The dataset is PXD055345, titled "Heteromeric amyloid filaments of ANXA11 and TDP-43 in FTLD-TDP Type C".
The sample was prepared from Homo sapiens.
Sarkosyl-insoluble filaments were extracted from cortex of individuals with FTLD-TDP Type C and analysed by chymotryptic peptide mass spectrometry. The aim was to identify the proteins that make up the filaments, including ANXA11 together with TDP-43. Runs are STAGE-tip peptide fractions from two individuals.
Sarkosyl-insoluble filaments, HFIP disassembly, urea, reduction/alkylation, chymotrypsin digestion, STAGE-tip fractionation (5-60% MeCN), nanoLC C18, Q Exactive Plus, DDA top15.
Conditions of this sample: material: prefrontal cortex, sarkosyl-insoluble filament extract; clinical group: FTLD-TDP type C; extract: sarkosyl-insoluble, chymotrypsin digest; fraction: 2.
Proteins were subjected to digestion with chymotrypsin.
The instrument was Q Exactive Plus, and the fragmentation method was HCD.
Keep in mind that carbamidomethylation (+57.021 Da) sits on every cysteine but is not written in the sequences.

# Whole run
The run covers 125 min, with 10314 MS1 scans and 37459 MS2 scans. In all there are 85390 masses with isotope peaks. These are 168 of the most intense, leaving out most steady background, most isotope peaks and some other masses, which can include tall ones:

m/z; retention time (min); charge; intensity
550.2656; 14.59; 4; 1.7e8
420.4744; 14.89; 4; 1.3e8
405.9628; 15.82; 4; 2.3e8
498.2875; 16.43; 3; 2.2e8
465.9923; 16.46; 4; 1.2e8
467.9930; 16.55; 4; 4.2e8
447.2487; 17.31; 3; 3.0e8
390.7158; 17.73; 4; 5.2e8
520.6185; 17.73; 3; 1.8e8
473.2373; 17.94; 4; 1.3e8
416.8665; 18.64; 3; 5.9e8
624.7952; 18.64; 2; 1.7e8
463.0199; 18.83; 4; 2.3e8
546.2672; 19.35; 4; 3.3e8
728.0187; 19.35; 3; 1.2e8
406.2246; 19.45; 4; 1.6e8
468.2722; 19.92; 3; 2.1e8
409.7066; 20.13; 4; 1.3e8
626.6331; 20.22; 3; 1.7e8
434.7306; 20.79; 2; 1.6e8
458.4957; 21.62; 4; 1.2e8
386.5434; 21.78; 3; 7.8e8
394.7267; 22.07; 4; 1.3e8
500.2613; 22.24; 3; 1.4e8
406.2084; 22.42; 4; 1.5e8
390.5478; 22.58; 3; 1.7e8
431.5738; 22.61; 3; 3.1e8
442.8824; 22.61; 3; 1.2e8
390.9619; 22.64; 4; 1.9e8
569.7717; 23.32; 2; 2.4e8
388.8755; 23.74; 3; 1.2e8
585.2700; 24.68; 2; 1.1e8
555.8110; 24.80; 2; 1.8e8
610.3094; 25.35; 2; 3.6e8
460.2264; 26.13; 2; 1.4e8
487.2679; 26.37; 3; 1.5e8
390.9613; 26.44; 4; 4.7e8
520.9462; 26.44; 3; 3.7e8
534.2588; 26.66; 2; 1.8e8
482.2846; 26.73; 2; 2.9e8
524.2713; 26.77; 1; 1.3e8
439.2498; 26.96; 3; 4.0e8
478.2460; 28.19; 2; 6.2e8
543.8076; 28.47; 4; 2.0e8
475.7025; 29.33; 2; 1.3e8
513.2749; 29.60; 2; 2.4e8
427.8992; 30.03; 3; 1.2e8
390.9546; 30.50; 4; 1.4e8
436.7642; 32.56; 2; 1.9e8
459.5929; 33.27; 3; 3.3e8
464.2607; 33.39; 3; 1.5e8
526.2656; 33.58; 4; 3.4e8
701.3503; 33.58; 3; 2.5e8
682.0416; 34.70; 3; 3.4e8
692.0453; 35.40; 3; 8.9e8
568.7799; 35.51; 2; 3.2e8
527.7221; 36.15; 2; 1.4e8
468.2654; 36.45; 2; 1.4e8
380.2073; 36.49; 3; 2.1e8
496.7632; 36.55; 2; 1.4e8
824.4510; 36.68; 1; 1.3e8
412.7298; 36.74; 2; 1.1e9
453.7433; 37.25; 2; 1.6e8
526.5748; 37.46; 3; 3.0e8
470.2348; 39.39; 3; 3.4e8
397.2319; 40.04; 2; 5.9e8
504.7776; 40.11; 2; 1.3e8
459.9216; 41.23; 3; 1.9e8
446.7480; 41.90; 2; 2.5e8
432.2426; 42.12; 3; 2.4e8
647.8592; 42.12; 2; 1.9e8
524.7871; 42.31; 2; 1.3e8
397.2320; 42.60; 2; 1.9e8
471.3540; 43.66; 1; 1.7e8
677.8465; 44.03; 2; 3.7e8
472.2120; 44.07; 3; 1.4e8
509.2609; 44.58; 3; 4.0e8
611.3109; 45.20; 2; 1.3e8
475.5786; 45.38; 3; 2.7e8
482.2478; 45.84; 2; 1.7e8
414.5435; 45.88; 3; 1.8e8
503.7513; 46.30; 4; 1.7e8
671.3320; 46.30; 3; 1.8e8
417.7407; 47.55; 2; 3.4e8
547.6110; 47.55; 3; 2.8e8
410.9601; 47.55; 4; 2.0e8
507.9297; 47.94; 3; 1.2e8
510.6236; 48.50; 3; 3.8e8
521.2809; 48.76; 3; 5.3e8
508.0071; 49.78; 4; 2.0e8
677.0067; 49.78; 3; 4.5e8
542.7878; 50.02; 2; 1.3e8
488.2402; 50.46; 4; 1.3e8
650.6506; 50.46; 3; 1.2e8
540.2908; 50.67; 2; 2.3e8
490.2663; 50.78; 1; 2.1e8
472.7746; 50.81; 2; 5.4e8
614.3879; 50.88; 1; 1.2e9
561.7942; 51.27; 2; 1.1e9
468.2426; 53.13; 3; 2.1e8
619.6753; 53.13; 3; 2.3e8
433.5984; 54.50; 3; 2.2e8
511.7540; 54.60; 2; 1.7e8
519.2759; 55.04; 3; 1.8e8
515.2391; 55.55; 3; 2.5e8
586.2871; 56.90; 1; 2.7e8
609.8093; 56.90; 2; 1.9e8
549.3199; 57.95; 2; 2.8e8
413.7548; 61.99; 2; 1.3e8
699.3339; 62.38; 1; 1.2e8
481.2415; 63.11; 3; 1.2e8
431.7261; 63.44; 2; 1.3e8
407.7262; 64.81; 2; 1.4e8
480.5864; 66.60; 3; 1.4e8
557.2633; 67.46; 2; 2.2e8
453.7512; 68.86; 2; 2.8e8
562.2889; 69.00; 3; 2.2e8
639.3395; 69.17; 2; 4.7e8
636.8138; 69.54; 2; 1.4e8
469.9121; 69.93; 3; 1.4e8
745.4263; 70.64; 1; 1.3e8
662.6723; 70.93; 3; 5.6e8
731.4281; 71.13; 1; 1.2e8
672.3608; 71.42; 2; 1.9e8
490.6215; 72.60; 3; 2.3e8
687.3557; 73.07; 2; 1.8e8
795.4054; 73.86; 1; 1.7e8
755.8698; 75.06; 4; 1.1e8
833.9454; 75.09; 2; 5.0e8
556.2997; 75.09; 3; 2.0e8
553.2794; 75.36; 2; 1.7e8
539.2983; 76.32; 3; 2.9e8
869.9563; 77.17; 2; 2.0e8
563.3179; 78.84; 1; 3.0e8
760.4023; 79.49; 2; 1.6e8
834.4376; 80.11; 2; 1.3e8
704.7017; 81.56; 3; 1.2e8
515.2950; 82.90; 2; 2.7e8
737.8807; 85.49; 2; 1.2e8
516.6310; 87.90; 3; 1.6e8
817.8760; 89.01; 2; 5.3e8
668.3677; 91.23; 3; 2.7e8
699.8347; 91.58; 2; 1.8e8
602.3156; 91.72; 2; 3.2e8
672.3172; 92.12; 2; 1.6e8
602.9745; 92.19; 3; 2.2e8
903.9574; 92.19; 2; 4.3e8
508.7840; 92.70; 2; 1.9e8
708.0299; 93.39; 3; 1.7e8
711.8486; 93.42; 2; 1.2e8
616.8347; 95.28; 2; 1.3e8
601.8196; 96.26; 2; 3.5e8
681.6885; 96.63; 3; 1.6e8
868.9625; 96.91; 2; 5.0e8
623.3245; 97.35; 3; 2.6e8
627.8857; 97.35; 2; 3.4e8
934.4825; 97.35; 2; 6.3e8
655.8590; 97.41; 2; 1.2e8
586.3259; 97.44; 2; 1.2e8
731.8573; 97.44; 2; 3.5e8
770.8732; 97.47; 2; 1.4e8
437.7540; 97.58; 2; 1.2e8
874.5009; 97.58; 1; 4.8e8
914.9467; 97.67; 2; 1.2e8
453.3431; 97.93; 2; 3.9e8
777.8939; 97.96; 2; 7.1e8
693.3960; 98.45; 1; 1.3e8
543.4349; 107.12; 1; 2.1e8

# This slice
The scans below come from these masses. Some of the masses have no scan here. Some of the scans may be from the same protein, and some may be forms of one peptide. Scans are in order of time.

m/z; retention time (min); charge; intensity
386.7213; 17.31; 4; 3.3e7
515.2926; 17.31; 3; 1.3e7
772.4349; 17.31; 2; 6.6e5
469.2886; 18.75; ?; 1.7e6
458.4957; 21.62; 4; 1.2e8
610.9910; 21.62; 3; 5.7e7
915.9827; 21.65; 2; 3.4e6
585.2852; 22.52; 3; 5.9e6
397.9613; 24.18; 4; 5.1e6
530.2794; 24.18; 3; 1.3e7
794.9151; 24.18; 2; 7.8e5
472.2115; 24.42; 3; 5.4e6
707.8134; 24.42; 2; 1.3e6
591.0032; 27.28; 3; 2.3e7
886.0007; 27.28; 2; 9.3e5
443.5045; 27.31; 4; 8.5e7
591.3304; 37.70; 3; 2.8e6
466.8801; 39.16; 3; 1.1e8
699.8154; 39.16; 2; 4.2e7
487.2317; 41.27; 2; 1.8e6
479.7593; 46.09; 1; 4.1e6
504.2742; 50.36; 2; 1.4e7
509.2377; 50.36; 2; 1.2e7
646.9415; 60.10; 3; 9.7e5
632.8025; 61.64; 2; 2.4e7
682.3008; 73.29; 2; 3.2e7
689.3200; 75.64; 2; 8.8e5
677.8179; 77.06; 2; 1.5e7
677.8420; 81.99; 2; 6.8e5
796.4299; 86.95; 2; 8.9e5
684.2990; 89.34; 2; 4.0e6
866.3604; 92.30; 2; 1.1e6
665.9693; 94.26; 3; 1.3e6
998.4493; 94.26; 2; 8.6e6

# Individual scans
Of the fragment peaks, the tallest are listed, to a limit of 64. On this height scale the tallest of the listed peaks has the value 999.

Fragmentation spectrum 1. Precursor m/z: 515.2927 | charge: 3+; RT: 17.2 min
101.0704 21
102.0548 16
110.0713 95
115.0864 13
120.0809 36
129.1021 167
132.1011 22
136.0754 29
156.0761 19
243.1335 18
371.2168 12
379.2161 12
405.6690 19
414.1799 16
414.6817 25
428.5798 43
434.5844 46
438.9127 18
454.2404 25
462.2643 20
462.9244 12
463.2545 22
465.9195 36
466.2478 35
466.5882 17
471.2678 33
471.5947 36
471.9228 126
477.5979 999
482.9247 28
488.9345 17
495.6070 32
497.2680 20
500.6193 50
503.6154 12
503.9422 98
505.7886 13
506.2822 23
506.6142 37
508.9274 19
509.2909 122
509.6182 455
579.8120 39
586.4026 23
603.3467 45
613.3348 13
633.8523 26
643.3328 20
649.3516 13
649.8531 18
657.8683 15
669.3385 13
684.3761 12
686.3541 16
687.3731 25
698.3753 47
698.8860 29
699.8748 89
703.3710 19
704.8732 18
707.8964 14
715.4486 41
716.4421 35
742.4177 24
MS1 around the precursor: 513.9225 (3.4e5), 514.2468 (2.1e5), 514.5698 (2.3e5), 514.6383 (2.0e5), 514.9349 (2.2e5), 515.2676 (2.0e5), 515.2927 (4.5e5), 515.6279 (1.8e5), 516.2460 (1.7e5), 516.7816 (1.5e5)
ID: KTREGNVRVSREL 90%
Protein: Guanine nucleotide-binding protein G(I)/G(S)/G(T) subunit beta-1 (GNB1, P62873) (or a close relative)
Matched peaks: p-17^3 509.6182; p-18^3 509.2909; y12-17^2 699.8748; b12-17^2 698.3753; y5 603.3467; y10^2 579.8120; b8^2 471.2678; b11-17^2 633.8523; y6-17 742.4177; y9-18^2 506.2822; y1 132.1011; b8-18^2 462.2643; y2-18 243.1335; y11-17^2 isotope 649.8531; y11^3 438.9127; b6 686.3541; imm E 102.0548; y11^2 657.8683; b6-17 669.3385; y11-17^2 649.3516; y6-18^2 371.2168

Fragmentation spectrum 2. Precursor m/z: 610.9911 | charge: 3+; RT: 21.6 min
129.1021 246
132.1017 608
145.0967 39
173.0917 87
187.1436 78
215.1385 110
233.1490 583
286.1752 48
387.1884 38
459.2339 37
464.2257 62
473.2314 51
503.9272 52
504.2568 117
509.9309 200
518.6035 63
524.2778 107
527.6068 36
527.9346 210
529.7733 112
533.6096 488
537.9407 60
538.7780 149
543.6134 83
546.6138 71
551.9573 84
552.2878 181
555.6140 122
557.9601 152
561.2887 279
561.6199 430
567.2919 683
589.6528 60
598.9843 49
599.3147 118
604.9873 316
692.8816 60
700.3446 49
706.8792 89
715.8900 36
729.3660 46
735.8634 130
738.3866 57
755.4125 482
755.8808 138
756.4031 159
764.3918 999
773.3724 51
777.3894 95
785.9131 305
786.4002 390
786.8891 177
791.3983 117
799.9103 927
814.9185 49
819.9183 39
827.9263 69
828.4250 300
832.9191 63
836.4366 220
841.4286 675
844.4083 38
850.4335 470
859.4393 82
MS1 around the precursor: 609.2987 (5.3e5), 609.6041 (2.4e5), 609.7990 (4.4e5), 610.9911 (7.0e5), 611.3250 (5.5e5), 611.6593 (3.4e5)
ID: KNQIRDARKACADATL 90%
Protein: Guanine nucleotide-binding protein G(I)/G(S)/G(T) subunit beta-1 (GNB1, P62873)
Matched peaks: b13^2 764.3918; b14^2 799.9103; b15-18^2 841.4286; y1 132.1017; y2 233.1490; b6 755.4125; b15^2 850.4335; y14-17^2 786.4002; p-18^3 604.9873; y14-18^2 785.9131; y10^2 538.7780; b13-17^2 755.8808; b14-17^2 791.3983; y10-18^2 529.7733; y2-18 215.1385; b12^2 706.8792; AT internal 173.0917; b6-17 738.3866; y3-18 286.1752; AT-28 internal 145.0967

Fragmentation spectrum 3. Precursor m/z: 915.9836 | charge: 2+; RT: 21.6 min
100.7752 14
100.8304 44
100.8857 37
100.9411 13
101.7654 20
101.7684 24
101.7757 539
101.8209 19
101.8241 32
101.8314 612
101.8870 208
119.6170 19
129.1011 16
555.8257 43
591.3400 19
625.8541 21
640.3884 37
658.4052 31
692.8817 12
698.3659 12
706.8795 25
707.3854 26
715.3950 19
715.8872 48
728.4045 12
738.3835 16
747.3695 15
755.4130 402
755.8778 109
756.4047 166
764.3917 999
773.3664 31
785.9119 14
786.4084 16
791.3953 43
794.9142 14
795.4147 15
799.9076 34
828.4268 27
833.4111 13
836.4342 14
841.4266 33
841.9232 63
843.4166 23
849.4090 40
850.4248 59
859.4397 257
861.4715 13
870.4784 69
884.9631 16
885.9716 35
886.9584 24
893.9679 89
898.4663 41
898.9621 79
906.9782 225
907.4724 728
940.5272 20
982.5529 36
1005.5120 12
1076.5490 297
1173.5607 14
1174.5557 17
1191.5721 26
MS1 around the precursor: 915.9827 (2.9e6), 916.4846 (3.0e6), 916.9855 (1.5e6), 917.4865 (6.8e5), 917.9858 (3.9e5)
The same neutral mass as scan 2, in a different charge state and at about the same time. Shared peaks include scan 2's b6, b12^2, b13^2, b14^2 and b15^2.
ID: KNQIRDARKACADATL 99%
Protein: Guanine nucleotide-binding protein G(I)/G(S)/G(T) subunit beta-1 (GNB1, P62873)
Matched peaks: b13^2 764.3917; p-17^2 907.4724; b6 755.4130; y10 1076.5490; p-18^2 906.9782; b13-17^2 755.8778; b15-17^2 841.9232; b15^2 850.4248; b14-17^2 791.3953; b9^2 555.8257; y8 849.4090; b5 640.3884; b8 982.5529; b14^2 799.9076; b15-18^2 841.4266; y11 1191.5721; b12^2 isotope 707.3854; b12^2 706.8795; y15-17^2 843.4166; b10^2 591.3400; y11-17 1174.5557; b6-17 738.3835; y14-17^2 786.4084; y14^2 isotope 795.4147; y11-18 1173.5607; y14-18^2 785.9119; y14^2 794.9142; b12-17^2 698.3659; y9 1005.5120

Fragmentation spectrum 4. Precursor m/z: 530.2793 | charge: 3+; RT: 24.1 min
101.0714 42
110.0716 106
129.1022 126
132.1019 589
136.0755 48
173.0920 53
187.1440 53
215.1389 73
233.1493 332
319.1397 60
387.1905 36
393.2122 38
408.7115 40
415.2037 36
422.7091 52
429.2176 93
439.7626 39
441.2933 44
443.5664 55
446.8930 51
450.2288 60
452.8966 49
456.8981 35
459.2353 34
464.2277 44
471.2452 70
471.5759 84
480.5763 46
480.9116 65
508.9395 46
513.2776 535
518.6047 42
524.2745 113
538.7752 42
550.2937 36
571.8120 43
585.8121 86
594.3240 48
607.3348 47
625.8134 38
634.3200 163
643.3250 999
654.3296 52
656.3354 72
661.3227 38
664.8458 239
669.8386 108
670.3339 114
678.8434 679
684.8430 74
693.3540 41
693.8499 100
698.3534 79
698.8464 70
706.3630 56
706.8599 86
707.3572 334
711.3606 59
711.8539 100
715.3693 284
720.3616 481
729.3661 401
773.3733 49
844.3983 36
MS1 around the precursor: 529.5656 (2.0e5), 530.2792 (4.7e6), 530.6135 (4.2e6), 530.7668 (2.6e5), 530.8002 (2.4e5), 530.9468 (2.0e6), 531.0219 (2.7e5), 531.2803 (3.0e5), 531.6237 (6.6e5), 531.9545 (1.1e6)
Relative to scan 2, this peptide measures about 242.14 Da lighter. Recurring here: scan 2's y1, y2 and y10^2. Shifted by that mass, divided by the ion's charge: that scan's b6 to 513.2776 (b4 here), b12^2 to 585.8121 (b10^2 here), b13^2 to 643.3250 (b11^2 here), b14^2 to 678.8434 (b12^2 here), b15^2 to 729.3661 (b13^2 here).
ID: QIRDARKACADATL 90%
Protein: Guanine nucleotide-binding protein G(I)/G(S)/G(T) subunit beta-1 (GNB1, P62873)
Matched peaks: b11^2 643.3250; b12^2 678.8434; y1 132.1019; b4 513.2776; b13-18^2 720.3616; b13^2 729.3661; y2 233.1493; b11-18^2 634.3200; b12-17^2 670.3339; p-18^3 524.2745; b12-18^2 669.8386; b10^2 585.8121; y2-18 215.1389; AT internal 173.0920; a1 101.0714; y10^2 538.7752; b9^2 550.2937

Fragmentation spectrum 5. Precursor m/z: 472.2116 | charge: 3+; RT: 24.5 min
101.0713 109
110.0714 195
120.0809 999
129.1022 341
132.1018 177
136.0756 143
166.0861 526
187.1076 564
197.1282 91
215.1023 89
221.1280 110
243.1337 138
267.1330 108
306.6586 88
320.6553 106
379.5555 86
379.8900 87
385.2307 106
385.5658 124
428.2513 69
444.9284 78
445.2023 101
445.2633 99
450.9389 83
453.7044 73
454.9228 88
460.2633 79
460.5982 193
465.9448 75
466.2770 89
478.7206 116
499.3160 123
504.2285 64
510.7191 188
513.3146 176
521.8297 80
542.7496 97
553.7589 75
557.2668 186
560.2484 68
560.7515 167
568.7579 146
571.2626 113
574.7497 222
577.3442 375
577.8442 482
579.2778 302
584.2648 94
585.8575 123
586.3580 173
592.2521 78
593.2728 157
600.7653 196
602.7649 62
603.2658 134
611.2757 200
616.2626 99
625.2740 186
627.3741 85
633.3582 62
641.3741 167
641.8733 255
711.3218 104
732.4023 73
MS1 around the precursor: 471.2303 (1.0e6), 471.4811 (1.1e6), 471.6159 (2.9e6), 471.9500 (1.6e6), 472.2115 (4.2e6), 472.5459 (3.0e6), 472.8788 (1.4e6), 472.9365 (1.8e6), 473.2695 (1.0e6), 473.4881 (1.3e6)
ID: DVREGM[+15.9949]CRQTF 95%; alternatively DVRDSMCRQTF 5%
Protein: Guanine nucleotide-binding protein G(I)/G(S)/G(T) subunit beta-1 (GNB1, P62873)
Matched peaks (top candidate): imm F 120.0809; a2 187.1076; y1 166.0861; b9^2 574.7497; y9^2 600.7653; b8^2 510.7191; b10^2 625.2740; b5 557.2668; imm Q 101.0713; y2 267.1330; y5 711.3218; b10-18^2 616.2626; b2 215.1023; y9-17^2 592.2521

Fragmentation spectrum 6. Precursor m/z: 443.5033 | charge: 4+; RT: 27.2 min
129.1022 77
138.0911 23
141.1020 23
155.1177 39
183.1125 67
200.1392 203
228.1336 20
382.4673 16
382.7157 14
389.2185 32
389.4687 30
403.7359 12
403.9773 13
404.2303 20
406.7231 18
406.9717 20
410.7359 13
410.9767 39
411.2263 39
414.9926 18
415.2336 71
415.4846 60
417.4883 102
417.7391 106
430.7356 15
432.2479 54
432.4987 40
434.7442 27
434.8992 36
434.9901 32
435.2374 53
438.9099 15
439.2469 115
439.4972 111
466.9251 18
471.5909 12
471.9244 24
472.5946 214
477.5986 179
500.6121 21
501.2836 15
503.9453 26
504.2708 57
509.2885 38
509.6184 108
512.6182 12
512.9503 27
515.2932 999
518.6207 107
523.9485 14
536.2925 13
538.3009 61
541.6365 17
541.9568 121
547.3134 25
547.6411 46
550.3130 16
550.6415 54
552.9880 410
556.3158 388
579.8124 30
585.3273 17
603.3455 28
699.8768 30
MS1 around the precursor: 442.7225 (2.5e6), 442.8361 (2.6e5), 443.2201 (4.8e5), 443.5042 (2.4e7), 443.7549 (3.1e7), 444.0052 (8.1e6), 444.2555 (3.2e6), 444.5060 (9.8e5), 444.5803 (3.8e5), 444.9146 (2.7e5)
Relative to scan 1, the neutral mass is about 227.13 Da heavier. Shared peaks include that scan's y5, y10^2 and y11^3.
ID: NLKTREGNVRVSREL 98%
Protein: Guanine nucleotide-binding protein G(I)/G(S)/G(T) subunit beta-1 (GNB1, P62873) (or a close relative)
Matched peaks: y9^2 515.2932; y14^3 552.9880; y12^3 472.5946; a2 200.1392; p-17^4 439.2469; p-17^4 isotope 439.4972; y12-17^2 699.8768; y10^2 579.8124; y5 603.3455; b2 228.1336; y14^4 414.9926; y11^3 438.9099

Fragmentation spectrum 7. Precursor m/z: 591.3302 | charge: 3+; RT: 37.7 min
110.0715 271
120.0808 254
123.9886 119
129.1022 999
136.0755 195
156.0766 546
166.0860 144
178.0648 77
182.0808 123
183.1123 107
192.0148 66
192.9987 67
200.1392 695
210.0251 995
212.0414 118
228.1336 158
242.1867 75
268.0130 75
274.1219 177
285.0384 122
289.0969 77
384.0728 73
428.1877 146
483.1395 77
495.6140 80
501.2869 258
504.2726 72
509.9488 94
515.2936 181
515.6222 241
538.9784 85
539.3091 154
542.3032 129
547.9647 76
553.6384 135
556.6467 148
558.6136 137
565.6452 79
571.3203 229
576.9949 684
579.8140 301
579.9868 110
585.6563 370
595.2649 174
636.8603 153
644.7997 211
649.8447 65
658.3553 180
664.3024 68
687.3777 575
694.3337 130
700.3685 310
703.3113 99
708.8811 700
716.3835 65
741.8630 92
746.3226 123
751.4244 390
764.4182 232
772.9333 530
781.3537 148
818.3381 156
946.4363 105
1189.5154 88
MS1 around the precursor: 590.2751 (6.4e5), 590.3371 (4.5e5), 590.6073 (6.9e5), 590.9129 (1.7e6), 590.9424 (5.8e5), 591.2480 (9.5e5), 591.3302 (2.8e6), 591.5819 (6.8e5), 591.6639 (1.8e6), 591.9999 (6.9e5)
ID: NLKTR[+0.9840]EGNVRVSREL 40%
Protein: Guanine nucleotide-binding protein G(I)/G(S)/G(T) subunit beta-1 (GNB1, P62873) (or a close relative), if the peptide is right
Matched peaks: y12^2 708.8811; a2 200.1392; y13^2 772.9333; p-17^3 585.6563; y12-17^2 700.3685; y10^2 579.8140; y13^3 515.6222; y13-17^2 764.4182; y9^2 515.2936; y11^2 658.3553; b2 228.1336; y4 504.2726; y11-17^2 649.8447

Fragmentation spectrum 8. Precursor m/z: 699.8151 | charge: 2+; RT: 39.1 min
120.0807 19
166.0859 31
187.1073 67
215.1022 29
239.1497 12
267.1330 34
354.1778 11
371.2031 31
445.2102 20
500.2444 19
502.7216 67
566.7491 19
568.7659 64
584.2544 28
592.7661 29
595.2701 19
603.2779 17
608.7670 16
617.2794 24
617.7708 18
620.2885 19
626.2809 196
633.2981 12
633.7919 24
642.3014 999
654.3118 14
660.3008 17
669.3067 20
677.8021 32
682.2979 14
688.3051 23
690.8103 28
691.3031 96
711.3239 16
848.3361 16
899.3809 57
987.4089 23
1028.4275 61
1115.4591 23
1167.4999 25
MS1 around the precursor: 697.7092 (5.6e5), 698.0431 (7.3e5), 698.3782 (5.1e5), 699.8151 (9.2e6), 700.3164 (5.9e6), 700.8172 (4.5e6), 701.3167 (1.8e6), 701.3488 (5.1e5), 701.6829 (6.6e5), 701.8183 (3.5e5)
Against scan 5, this peptide measures about 16.00 Da lighter. Recurring here: that scan's b2, y1, y2 and y5. Moved by the same mass, divided by the ion's charge: scan 5's b8^2 to 502.7216, b9^2 to 566.7491, b10^2 to 617.2794, y9^2 to 592.7661.
ID: DVREGMCRQTF 99%
Protein: Guanine nucleotide-binding protein G(I)/G(S)/G(T) subunit beta-1 (GNB1, P62873)
Matched peaks: y10^2 642.3014; p-17^2 691.3031; a2 187.1073; b8^2 502.7216; y8 1028.4275; y7 899.3809; y2 267.1330; y1 166.0859; b3 371.2031; y9^2 592.7661; b2 215.1022; y9-17^2 584.2544; p-18^2 690.8103; y9-17 1167.4999; y10-17^2 633.7919; b10^2 617.2794; b6 688.3051; b8-17 987.4089; b9-17 1115.4591; b9^2 566.7491; b4 500.2444; imm F 120.0807; b10-17^2 608.7670; b7 848.3361; y5 711.3239; y10-18^2 633.2981; b3-17 354.1778

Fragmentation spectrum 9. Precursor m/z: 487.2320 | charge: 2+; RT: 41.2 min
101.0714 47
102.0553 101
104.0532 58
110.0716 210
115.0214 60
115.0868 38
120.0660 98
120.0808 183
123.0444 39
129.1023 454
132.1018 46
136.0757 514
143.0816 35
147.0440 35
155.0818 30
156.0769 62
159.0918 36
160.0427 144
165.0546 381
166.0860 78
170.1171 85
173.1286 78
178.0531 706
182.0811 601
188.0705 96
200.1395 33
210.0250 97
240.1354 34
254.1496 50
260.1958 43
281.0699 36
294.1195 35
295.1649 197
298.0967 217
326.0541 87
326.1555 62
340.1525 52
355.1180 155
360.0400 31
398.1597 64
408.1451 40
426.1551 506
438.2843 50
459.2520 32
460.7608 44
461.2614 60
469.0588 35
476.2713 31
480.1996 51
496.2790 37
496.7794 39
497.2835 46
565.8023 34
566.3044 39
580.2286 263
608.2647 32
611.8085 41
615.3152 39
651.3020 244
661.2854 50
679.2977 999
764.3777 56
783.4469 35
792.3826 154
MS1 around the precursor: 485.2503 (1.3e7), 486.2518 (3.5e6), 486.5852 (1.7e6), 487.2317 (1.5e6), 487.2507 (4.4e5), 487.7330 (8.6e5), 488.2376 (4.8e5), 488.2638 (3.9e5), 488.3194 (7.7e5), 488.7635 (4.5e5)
ID: CHGAPGVIY 99%
Protein: Glutathione S-transferase LANCL1 (LANCL1, O43813)
Matched peaks: b7 679.2977; y1 182.0811; imm Y 136.0757; b4 426.1551; b6 580.2286; a7 651.3020; b2 298.0967; imm H 110.0716; y2 295.1649; b3 355.1180; b8 792.3826; a4 398.1597; b7^2 340.1525; b7-18 661.2854; PGV internal 254.1496; b4-18 408.1451; PG internal 155.0818

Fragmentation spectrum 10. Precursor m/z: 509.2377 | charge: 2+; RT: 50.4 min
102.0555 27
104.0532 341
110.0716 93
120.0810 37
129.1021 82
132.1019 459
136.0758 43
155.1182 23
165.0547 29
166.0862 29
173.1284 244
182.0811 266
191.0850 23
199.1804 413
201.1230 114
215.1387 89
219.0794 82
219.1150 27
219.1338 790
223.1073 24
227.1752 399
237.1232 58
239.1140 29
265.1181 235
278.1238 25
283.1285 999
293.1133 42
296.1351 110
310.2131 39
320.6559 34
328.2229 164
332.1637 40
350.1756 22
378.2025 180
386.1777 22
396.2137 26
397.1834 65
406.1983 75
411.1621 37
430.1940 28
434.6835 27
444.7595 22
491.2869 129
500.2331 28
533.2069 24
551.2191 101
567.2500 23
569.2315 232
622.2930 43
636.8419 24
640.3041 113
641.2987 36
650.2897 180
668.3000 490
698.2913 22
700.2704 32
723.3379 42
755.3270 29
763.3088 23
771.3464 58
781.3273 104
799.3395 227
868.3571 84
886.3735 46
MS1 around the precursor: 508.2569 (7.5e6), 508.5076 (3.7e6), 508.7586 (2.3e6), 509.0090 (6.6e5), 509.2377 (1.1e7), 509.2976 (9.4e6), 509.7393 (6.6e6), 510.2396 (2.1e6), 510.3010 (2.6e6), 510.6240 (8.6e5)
ID: TGHTGDVMSL 99%
Protein: Guanine nucleotide-binding protein G(I)/G(S)/G(T) subunit beta-1 (GNB1, P62873)
Matched peaks: y2 219.1338; b7 668.3000; y1 132.1019; imm M 104.0532; b6 569.2315; b8 799.3395; b7-18 650.2897; y2-18 201.1230; a7 640.3041; b3 296.1351; b8-18 781.3273; b6-18 551.2191; imm H 110.0716; b9-18 868.3571; MS internal 219.0794; b4 397.1834; a8 771.3464; b9 886.3735; y3-18 332.1637; HTGD internal 411.1621; HT internal 239.1140; p-18^2 500.2331; b9-18^2 434.6835; b3-18 278.1238; MS-28 internal 191.0850; y3 350.1756

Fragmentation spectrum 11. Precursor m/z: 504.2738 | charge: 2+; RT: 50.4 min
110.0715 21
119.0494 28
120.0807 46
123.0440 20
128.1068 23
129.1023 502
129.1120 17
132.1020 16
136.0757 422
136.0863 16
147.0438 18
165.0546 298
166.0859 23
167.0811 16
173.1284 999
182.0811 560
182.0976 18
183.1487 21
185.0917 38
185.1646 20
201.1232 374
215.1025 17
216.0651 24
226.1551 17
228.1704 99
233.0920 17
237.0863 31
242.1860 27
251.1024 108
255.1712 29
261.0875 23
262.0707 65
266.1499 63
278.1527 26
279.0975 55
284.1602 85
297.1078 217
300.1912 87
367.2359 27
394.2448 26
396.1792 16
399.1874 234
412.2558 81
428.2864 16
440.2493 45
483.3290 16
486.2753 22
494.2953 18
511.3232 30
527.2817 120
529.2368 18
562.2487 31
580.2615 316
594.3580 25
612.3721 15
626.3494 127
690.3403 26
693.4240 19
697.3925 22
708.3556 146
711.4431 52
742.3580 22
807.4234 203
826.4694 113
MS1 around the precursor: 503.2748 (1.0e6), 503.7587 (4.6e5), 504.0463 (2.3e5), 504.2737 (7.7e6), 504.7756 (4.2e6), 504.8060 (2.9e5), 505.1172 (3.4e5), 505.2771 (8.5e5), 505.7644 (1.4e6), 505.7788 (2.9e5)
ID: SLVKPSVDY 99%
Protein: Glutathione S-transferase LANCL1 (LANCL1, O43813)
Matched peaks: a2 173.1284; y1 182.0811; imm Y 136.0757; b2 201.1232; y5 580.2615; PSVD internal 399.1874; y2 297.1078; y7 807.4234; y6 708.3556; b8 826.4694; VK internal 228.1704; b3 300.1912; PSV internal 284.1602; VKPS internal 412.2558; PSV-18 internal 266.1499; y2-18 279.0975; b7 711.4431; PS internal 185.0917; y5-18 562.2487; y6-18 690.3403; b6-18 594.3580; b7-18 693.4240; KP internal 226.1551; VD internal 215.1025; y3 396.1792; b4 428.2864; PS-18 internal 167.0811; b6 612.3721

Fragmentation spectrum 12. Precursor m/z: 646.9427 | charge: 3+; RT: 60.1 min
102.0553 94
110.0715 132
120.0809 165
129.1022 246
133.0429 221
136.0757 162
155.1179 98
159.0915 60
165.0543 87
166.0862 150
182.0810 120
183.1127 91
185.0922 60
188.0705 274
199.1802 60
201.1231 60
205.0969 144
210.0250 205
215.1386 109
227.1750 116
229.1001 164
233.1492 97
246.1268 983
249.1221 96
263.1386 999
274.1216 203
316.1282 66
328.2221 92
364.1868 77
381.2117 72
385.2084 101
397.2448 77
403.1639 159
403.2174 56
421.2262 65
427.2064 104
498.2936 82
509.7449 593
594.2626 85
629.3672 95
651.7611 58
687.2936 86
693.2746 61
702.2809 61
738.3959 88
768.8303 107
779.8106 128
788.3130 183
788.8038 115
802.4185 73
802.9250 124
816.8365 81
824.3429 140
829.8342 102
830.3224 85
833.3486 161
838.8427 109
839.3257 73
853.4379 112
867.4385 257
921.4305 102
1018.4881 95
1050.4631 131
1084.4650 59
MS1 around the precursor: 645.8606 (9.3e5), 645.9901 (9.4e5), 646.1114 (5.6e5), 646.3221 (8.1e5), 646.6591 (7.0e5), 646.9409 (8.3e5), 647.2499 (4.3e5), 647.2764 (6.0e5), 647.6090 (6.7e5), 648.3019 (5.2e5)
ID: CLEYGEHGCRTPDTPF 99%
Protein: Glutathione S-transferase LANCL1 (LANCL1, O43813)
Matched peaks: y2 263.1386; a2 246.1268; a1 133.0429; b2 274.1216; b13^2 788.3130; imm F 120.0809; imm Y 136.0757; y14^2 833.3486; b3 403.1639; y1 166.0862; y14-18^2 824.3429; imm H 110.0715; y9 1050.4631; b13-17^2 779.8106; b14^2 838.8427; y13^2 768.8303; b14-18^2 829.8342; imm E 102.0553; y12^2 687.2936; b14-17^2 830.3224; y10^2 594.2626; y3 364.1868

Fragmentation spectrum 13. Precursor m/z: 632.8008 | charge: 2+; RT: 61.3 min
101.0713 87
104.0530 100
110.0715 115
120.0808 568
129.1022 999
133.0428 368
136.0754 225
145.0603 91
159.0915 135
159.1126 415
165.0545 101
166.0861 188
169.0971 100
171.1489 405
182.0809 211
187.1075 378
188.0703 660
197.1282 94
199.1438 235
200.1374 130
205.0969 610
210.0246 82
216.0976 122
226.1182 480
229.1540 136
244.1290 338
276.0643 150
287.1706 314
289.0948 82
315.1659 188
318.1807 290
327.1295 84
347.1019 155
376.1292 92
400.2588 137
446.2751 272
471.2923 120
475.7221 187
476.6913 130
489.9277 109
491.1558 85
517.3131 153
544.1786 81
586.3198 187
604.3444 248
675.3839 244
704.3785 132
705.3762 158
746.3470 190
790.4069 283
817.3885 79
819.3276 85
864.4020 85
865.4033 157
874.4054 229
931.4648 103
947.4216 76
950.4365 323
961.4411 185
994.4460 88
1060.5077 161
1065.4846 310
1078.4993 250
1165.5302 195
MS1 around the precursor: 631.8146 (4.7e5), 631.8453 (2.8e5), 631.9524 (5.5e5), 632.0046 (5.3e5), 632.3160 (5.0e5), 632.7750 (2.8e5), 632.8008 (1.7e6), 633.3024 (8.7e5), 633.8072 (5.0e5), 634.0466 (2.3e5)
ID: VSGACDASAKLW 99%
Protein: Guanine nucleotide-binding protein G(I)/G(S)/G(T) subunit beta-1 (GNB1, P62873)
Matched peaks: y1 205.0969; b3-18 226.1182; a2 159.1126; b2 187.1075; imm C(cam) 133.0428; b3 244.1290; y8 950.4365; a4 287.1706; y2 318.1807; y7 790.4069; y3 446.2751; y10 1078.4993; y5 604.3444; y6 675.3839; y11 1165.5302; b4 315.1659; y8^2 475.7221; b11 1060.5077; ACD internal 347.1019; y4 517.3131; imm W 159.0915; SGA internal 216.0976; b2-18 169.0971; SGAC internal 376.1292; b9 819.3276; GAC internal 289.0948; b10 947.4216

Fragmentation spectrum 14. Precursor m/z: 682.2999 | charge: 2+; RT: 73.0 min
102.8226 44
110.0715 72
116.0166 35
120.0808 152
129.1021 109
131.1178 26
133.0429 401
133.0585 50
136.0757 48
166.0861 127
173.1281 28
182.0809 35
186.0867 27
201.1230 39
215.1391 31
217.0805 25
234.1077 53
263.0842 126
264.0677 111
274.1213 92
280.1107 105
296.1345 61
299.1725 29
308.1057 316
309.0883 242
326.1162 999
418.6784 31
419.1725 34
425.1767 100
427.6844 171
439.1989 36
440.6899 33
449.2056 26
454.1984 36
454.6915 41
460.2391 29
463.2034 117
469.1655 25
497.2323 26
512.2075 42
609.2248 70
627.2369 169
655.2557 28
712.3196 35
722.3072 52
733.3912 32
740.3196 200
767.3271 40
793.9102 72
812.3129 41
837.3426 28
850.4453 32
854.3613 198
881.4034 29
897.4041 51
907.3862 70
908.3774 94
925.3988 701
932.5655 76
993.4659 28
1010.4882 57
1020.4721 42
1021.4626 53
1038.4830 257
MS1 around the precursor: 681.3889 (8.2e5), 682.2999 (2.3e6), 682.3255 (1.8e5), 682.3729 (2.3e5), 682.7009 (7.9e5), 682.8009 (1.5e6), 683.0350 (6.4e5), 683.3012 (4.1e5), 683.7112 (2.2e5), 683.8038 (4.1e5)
ID: TGHESDINAICF 99%
Protein: Guanine nucleotide-binding protein G(I)/G(S)/G(T) subunit beta-1 (GNB1, P62873) (or a close relative)
Matched peaks: y2 326.1162; b9 925.3988; imm C(cam) 133.0429; y2-18 308.1057; b10 1038.4830; b7 740.3196; b8 854.3613; b8^2 427.6844; b6 627.2369; imm F 120.0808; y1 166.0861; b9^2 463.2034; b4 425.1767; b9-17 908.3774; IC internal 274.1213; imm H 110.0715; b6-18 609.2248; b9-18 907.3862; b3 296.1345; a10 1010.4882; b10-17 1021.4626; b7-18 722.3072; a9 897.4041; b5 512.2075; b10-18 1020.4721; b9-17^2 454.6915; b9-18^2 454.1984; y3 439.1989; a7 712.3196; b8-17^2 419.1725; b8-18^2 418.6784; INA internal 299.1725; b8-17 837.3426; NA internal 186.0867; ES internal 217.0805; HESD internal 469.1655

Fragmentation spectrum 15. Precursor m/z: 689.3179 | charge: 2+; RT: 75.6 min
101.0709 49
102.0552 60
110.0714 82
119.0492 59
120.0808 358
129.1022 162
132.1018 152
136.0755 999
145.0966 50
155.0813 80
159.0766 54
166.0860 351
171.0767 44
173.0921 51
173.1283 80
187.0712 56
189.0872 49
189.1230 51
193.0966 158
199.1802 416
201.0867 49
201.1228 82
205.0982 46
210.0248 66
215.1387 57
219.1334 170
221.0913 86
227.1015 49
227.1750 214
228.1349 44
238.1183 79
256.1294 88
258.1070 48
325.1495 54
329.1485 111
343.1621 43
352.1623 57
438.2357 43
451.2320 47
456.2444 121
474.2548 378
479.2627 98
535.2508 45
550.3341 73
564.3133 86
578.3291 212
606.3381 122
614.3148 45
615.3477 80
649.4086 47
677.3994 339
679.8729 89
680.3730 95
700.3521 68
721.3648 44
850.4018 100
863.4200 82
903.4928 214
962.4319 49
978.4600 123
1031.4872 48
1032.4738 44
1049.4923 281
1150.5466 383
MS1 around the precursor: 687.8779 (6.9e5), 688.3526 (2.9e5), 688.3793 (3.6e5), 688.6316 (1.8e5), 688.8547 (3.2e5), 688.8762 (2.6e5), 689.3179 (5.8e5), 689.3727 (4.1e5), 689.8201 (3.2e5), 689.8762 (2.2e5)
ID: ADYNKSLAEGYF 90%
Protein: Glutathione S-transferase LANCL1 (LANCL1, O43813)
Matched peaks: imm Y 136.0755; imm F 120.0808; y1 166.0860; b10 1049.4923; y2 329.1485; b8 863.4200; imm E 102.0552; b2 187.0712; a2 159.0766; b10-18 1031.4872; AEG internal 258.1070; b10-17 1032.4738

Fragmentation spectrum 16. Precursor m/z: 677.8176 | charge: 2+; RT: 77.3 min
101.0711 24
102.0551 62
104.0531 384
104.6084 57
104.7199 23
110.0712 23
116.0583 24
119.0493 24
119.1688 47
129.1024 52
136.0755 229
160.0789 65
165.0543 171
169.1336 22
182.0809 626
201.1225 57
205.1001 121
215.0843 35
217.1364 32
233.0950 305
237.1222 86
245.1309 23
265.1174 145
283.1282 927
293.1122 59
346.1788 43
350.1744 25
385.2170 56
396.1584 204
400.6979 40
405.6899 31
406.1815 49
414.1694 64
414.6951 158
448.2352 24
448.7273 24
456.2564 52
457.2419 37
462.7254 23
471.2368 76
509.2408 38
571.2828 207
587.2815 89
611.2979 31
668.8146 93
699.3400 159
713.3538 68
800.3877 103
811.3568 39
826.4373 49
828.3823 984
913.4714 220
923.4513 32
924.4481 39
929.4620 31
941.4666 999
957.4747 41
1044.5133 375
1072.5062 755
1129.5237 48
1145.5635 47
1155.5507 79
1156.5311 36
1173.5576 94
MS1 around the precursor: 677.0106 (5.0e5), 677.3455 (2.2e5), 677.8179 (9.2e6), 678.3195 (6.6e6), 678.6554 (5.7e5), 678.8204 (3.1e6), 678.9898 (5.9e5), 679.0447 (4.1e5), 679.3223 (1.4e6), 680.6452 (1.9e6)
ID: DLRADQELMTY 99%
Protein: Guanine nucleotide-binding protein G(I)/G(S)/G(T) subunit beta-1 (GNB1, P62873)
Matched peaks: b8 941.4666; b7 828.3823; y2 283.1282; b9 1072.5062; y1 182.0809; imm M 104.0531; a9 1044.5133; MT internal 233.0950; imm Y 136.0755; a8 913.4714; b5 571.2828; y3-18 396.1584; b6 699.3400; b7^2 414.6951; y2-18 265.1174; MT-28 internal 205.1001; a7 800.3877; b10 1173.5576; p-18^2 668.8146; b10^2 587.2815; b10-18 1155.5507; b8^2 471.2368; y3 414.1694; imm E 102.0551; a2 201.1225; b3 385.2170; b4 456.2564; b7-17^2 406.1815; a10 1145.5635; LMT internal 346.1788; b8-17 924.4481; b7-17 811.3568; y4-18 509.2408; b10-17 1156.5311; MT-18 internal 215.0843; b8-18 923.4513; LM-28 internal 217.1364; b7-18^2 405.6899; y10-18^2 611.2979; b6^2 350.1744; imm Q 101.0711; b8-17^2 462.7254; LM internal 245.1309

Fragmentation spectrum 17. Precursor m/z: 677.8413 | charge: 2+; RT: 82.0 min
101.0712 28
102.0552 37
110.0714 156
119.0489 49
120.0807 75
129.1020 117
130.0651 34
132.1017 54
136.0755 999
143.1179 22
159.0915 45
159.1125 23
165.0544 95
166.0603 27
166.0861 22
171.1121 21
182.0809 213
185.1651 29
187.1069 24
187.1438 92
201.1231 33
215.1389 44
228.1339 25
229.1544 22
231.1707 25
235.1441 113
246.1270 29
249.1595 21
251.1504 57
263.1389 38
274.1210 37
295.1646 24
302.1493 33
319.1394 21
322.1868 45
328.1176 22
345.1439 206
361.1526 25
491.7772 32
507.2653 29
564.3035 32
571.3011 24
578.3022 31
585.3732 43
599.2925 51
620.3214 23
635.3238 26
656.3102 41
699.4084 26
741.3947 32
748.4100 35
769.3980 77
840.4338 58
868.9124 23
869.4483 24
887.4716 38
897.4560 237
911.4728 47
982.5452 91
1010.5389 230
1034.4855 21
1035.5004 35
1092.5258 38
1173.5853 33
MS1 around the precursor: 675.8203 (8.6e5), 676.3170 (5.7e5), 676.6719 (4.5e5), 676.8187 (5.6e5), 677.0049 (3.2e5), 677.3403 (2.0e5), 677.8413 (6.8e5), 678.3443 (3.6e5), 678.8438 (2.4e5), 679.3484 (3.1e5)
ID: YVGAAHGLAGIYY 99%
Protein: Glutathione S-transferase LANCL1 (LANCL1, O43813)
Matched peaks: imm Y 136.0755; b10 897.4560; b11 1010.5389; y1 182.0809; y2 345.1439; imm H 110.0714; a2 235.1441; a11 982.5452; b8 769.3980; b9 840.4338; b6 599.2925; b7 656.3102; b2 263.1389; b3-18 302.1493; b12-18^2 578.3022; VGA internal 228.1339; a6 571.3011; GL-28 internal 143.1179; GL internal 171.1121

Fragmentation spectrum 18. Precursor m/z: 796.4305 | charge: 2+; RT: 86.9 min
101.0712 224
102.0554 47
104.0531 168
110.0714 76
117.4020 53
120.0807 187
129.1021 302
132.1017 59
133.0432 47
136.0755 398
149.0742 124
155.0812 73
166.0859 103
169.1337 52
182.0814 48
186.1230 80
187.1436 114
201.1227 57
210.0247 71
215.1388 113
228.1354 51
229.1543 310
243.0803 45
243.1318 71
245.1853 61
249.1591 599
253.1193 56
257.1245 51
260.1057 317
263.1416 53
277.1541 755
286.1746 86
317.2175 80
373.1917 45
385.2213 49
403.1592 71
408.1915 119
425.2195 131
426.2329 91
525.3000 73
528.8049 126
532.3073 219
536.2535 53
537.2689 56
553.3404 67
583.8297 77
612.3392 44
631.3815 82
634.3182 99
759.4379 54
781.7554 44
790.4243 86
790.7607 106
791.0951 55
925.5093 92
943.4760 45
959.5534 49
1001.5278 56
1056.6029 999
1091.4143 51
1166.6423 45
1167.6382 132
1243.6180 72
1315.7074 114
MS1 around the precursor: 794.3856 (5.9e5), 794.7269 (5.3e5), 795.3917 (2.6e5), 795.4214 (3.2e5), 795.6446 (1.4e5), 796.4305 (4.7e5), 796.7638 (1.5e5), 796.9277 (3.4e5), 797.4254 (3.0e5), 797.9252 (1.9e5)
ID: YLMQPSLQVSQGKL 99%
Protein: Glutathione S-transferase LANCL1 (LANCL1, O43813)
Matched peaks: y10 1056.6029; b2 277.1541; a2 249.1591; imm Y 136.0755; MQ internal 260.1057; imm Q 101.0712; y5 532.3073; imm M 104.0531; y11-17 1167.6382; y10^2 528.8049; b3 408.1915; y12 1315.7074; QPSL internal 426.2329; y6 631.3815; GK internal 186.1230; y3 317.2175; y11-18^2 583.8297; PSLQV internal 525.3000; y1 132.1017; SL internal 201.1227; y7 759.4379; b4 536.2535; QV internal 228.1354; y9 959.5534; LMQ internal 373.1917; b8-18 943.4760; y11-18 1166.6423

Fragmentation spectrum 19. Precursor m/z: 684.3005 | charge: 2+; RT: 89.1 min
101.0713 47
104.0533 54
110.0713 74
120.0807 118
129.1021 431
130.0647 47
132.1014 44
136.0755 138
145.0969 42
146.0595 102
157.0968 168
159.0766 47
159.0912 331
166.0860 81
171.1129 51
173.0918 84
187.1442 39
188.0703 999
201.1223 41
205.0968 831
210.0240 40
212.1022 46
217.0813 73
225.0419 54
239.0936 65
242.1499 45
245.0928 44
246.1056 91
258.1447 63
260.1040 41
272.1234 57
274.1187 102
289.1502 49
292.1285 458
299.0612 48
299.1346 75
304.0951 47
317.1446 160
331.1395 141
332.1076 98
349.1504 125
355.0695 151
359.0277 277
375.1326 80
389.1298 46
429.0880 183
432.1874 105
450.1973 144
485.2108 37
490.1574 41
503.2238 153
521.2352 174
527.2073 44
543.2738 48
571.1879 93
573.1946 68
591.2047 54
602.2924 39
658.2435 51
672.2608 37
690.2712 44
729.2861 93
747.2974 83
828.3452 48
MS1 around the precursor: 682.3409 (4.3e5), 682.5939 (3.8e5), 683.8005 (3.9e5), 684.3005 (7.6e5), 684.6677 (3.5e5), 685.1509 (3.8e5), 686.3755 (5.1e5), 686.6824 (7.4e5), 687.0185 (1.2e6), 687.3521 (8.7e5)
ID: GVTDDGMAVATGSW at M+1 99%
Protein: Guanine nucleotide-binding protein G(I)/G(S)/G(T) subunit beta-1 (GNB1, P62873) (or a close relative)
Matched peaks: y1 205.0968; y2 292.1285; a2 129.1021; imm W 159.0912; y5 521.2352; b2 157.0968; ATGS internal 317.1446; y5-18 503.2238; y4 450.1973; y3-18 331.1395; y3 349.1504; y4-18 432.1874; y2-18 274.1187; TDD internal 332.1076; b8-18 729.2861; AT internal 173.0918; b8 747.2974; DGMA internal 375.1326; TD internal 217.0813; b3 258.1447; imm M 104.0533; AV internal 171.1129; b7-18 658.2435; TG internal 159.0766; DGM internal 304.0951; TDDG internal 389.1298; AVA internal 242.1499; b6-18 527.2073; AT-28 internal 145.0969; GMA internal 260.1040; VT internal 201.1223; y6-18 602.2924

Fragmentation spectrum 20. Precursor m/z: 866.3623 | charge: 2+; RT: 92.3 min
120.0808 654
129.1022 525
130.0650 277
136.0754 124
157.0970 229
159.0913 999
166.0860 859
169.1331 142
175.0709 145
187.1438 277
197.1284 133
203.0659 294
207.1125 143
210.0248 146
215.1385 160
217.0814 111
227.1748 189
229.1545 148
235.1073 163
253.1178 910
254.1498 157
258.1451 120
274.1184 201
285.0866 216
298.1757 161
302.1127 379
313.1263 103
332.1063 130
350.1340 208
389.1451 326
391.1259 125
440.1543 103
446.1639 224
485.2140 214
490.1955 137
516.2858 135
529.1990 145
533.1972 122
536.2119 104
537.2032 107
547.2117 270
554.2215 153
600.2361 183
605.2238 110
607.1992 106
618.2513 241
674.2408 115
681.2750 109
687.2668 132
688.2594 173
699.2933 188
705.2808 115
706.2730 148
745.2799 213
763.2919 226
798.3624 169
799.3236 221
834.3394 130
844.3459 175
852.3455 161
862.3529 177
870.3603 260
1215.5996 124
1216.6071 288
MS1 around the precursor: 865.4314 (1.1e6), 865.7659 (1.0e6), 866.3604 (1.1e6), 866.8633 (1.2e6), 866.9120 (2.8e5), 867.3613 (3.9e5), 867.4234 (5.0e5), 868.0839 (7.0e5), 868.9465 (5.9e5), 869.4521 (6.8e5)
ID: GVTDDGM[+15.9949]AVATGSWDSF 99%
Protein: Guanine nucleotide-binding protein G(I)/G(S)/G(T) subunit beta-1 (GNB1, P62873) (or a close relative)
Matched peaks: imm W 159.0913; y2 253.1178; y1 166.0860; imm F 120.0808; a2 129.1022; WD internal 302.1127; SWD internal 389.1451; DS internal 203.0659; y8 870.3603; b2 157.0970; b8 763.2919; GSWD internal 446.1639; y7 799.3236; b8-18 745.2799; y3-18 350.1340; SW internal 274.1184; b8-64 699.2933; b9 862.3529; b9-18 844.3459; b9-64 798.3624; y2-18 235.1073; y8-18 852.3455; y4 554.2215; DS-28 internal 175.0709; TDD internal 332.1063; DGM[+15.9949]A internal 391.1259; b3 258.1451; b7-18 674.2408; TD internal 217.0814; y4-18 536.2119

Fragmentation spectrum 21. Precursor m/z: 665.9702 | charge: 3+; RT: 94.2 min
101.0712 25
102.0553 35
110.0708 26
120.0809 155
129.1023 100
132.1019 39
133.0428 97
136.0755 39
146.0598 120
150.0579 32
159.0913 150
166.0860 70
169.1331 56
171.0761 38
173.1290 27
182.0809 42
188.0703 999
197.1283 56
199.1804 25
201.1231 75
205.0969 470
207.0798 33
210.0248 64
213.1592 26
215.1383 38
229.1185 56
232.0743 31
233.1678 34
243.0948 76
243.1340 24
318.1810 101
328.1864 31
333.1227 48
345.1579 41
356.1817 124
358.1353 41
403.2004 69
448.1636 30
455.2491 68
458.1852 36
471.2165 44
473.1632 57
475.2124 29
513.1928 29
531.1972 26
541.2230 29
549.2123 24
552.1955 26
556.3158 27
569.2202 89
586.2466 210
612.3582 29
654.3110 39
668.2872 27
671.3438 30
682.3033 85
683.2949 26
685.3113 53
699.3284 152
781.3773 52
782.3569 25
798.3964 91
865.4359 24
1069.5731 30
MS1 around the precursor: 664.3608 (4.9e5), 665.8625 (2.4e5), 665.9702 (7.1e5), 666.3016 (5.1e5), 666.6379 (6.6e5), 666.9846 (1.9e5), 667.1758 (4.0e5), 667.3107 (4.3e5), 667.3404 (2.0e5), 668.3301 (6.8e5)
ID: LDDNQIVTSSGDTTCALW 90%
Protein: Guanine nucleotide-binding protein G(I)/G(S)/G(T) subunit beta-1 (GNB1, P62873)
Matched peaks: y1 205.0969; b5 586.2466; b6 699.3284; imm W 159.0913; y2 318.1810; imm C(cam) 133.0428; b7 798.3964; b5-17 569.2202; b6-17 682.3033; a2 201.1231; DDNQ internal 473.1632; b2 229.1185; b7-17 781.3773; TCA internal 333.1227; DNQI internal 471.2165; DNQ internal 358.1353; CAL internal 345.1579; b4 458.1852; imm Q 101.0712

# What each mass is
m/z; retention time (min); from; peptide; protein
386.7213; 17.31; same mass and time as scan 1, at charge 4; KTREGNVRVSREL; GNB1 (or a close relative)
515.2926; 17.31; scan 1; KTREGNVRVSREL; GNB1 (or a close relative)
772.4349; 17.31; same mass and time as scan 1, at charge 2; KTREGNVRVSREL; GNB1 (or a close relative)
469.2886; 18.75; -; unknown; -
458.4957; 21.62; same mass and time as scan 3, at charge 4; KNQIRDARKACADATL; GNB1
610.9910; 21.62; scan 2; KNQIRDARKACADATL; GNB1
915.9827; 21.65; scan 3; KNQIRDARKACADATL; GNB1
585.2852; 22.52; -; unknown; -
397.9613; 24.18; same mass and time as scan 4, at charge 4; QIRDARKACADATL; GNB1
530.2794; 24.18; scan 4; QIRDARKACADATL; GNB1
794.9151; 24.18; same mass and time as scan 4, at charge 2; QIRDARKACADATL; GNB1
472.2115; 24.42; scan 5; DVREGM[+15.9949]CRQTF; GNB1
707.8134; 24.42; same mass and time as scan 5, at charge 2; DVREGM[+15.9949]CRQTF; GNB1
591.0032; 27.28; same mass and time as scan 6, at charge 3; NLKTREGNVRVSREL; GNB1 (or a close relative)
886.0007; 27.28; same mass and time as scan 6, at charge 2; NLKTREGNVRVSREL; GNB1 (or a close relative)
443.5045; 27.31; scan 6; NLKTREGNVRVSREL; GNB1 (or a close relative)
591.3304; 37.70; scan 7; NLKTR[+0.9840]EGNVRVSREL (only a guess); GNB1 (or a close relative), if the peptide is right
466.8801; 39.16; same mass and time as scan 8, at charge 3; DVREGMCRQTF; GNB1
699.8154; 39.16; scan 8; DVREGMCRQTF; GNB1
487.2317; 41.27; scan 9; CHGAPGVIY; LANCL1
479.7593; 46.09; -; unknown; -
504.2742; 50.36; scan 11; SLVKPSVDY; LANCL1
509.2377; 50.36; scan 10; TGHTGDVMSL; GNB1
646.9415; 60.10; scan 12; CLEYGEHGCRTPDTPF; LANCL1
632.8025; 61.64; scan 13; VSGACDASAKLW; GNB1
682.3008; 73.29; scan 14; TGHESDINAICF; GNB1 (or a close relative)
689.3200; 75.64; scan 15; ADYNKSLAEGYF; LANCL1
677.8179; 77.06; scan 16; DLRADQELMTY; GNB1
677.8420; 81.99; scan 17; YVGAAHGLAGIYY; LANCL1
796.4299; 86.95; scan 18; YLMQPSLQVSQGKL; LANCL1
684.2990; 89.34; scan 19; GVTDDGMAVATGSW at M+1; GNB1 (or a close relative)
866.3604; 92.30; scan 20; GVTDDGM[+15.9949]AVATGSWDSF; GNB1 (or a close relative)
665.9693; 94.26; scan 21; LDDNQIVTSSGDTTCALW; GNB1
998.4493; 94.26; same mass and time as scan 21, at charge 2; LDDNQIVTSSGDTTCALW; GNB1

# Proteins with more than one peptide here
- Scans 1, 2, 3, 4, 5, 6, 8, 10, 13, 14, 16, 19, 20 and 21: 12 peptides of Guanine nucleotide-binding protein G(I)/G(S)/G(T) subunit beta-1 (GNB1, P62873). These scans cover residues 15-30, 125-139, 152-169, 181-190, 200-234, 254-264 and 319-335 of its 340 residues. 5 of the peptides could also come from a close relative. Scan 7 may belong here too.
- Scans 9, 11, 12, 15, 17 and 18: 6 peptides of Glutathione S-transferase LANCL1 (LANCL1, O43813). These scans cover residues 11-22, 214-240, 242-250, 276-284 and 355-370 of its 399 residues.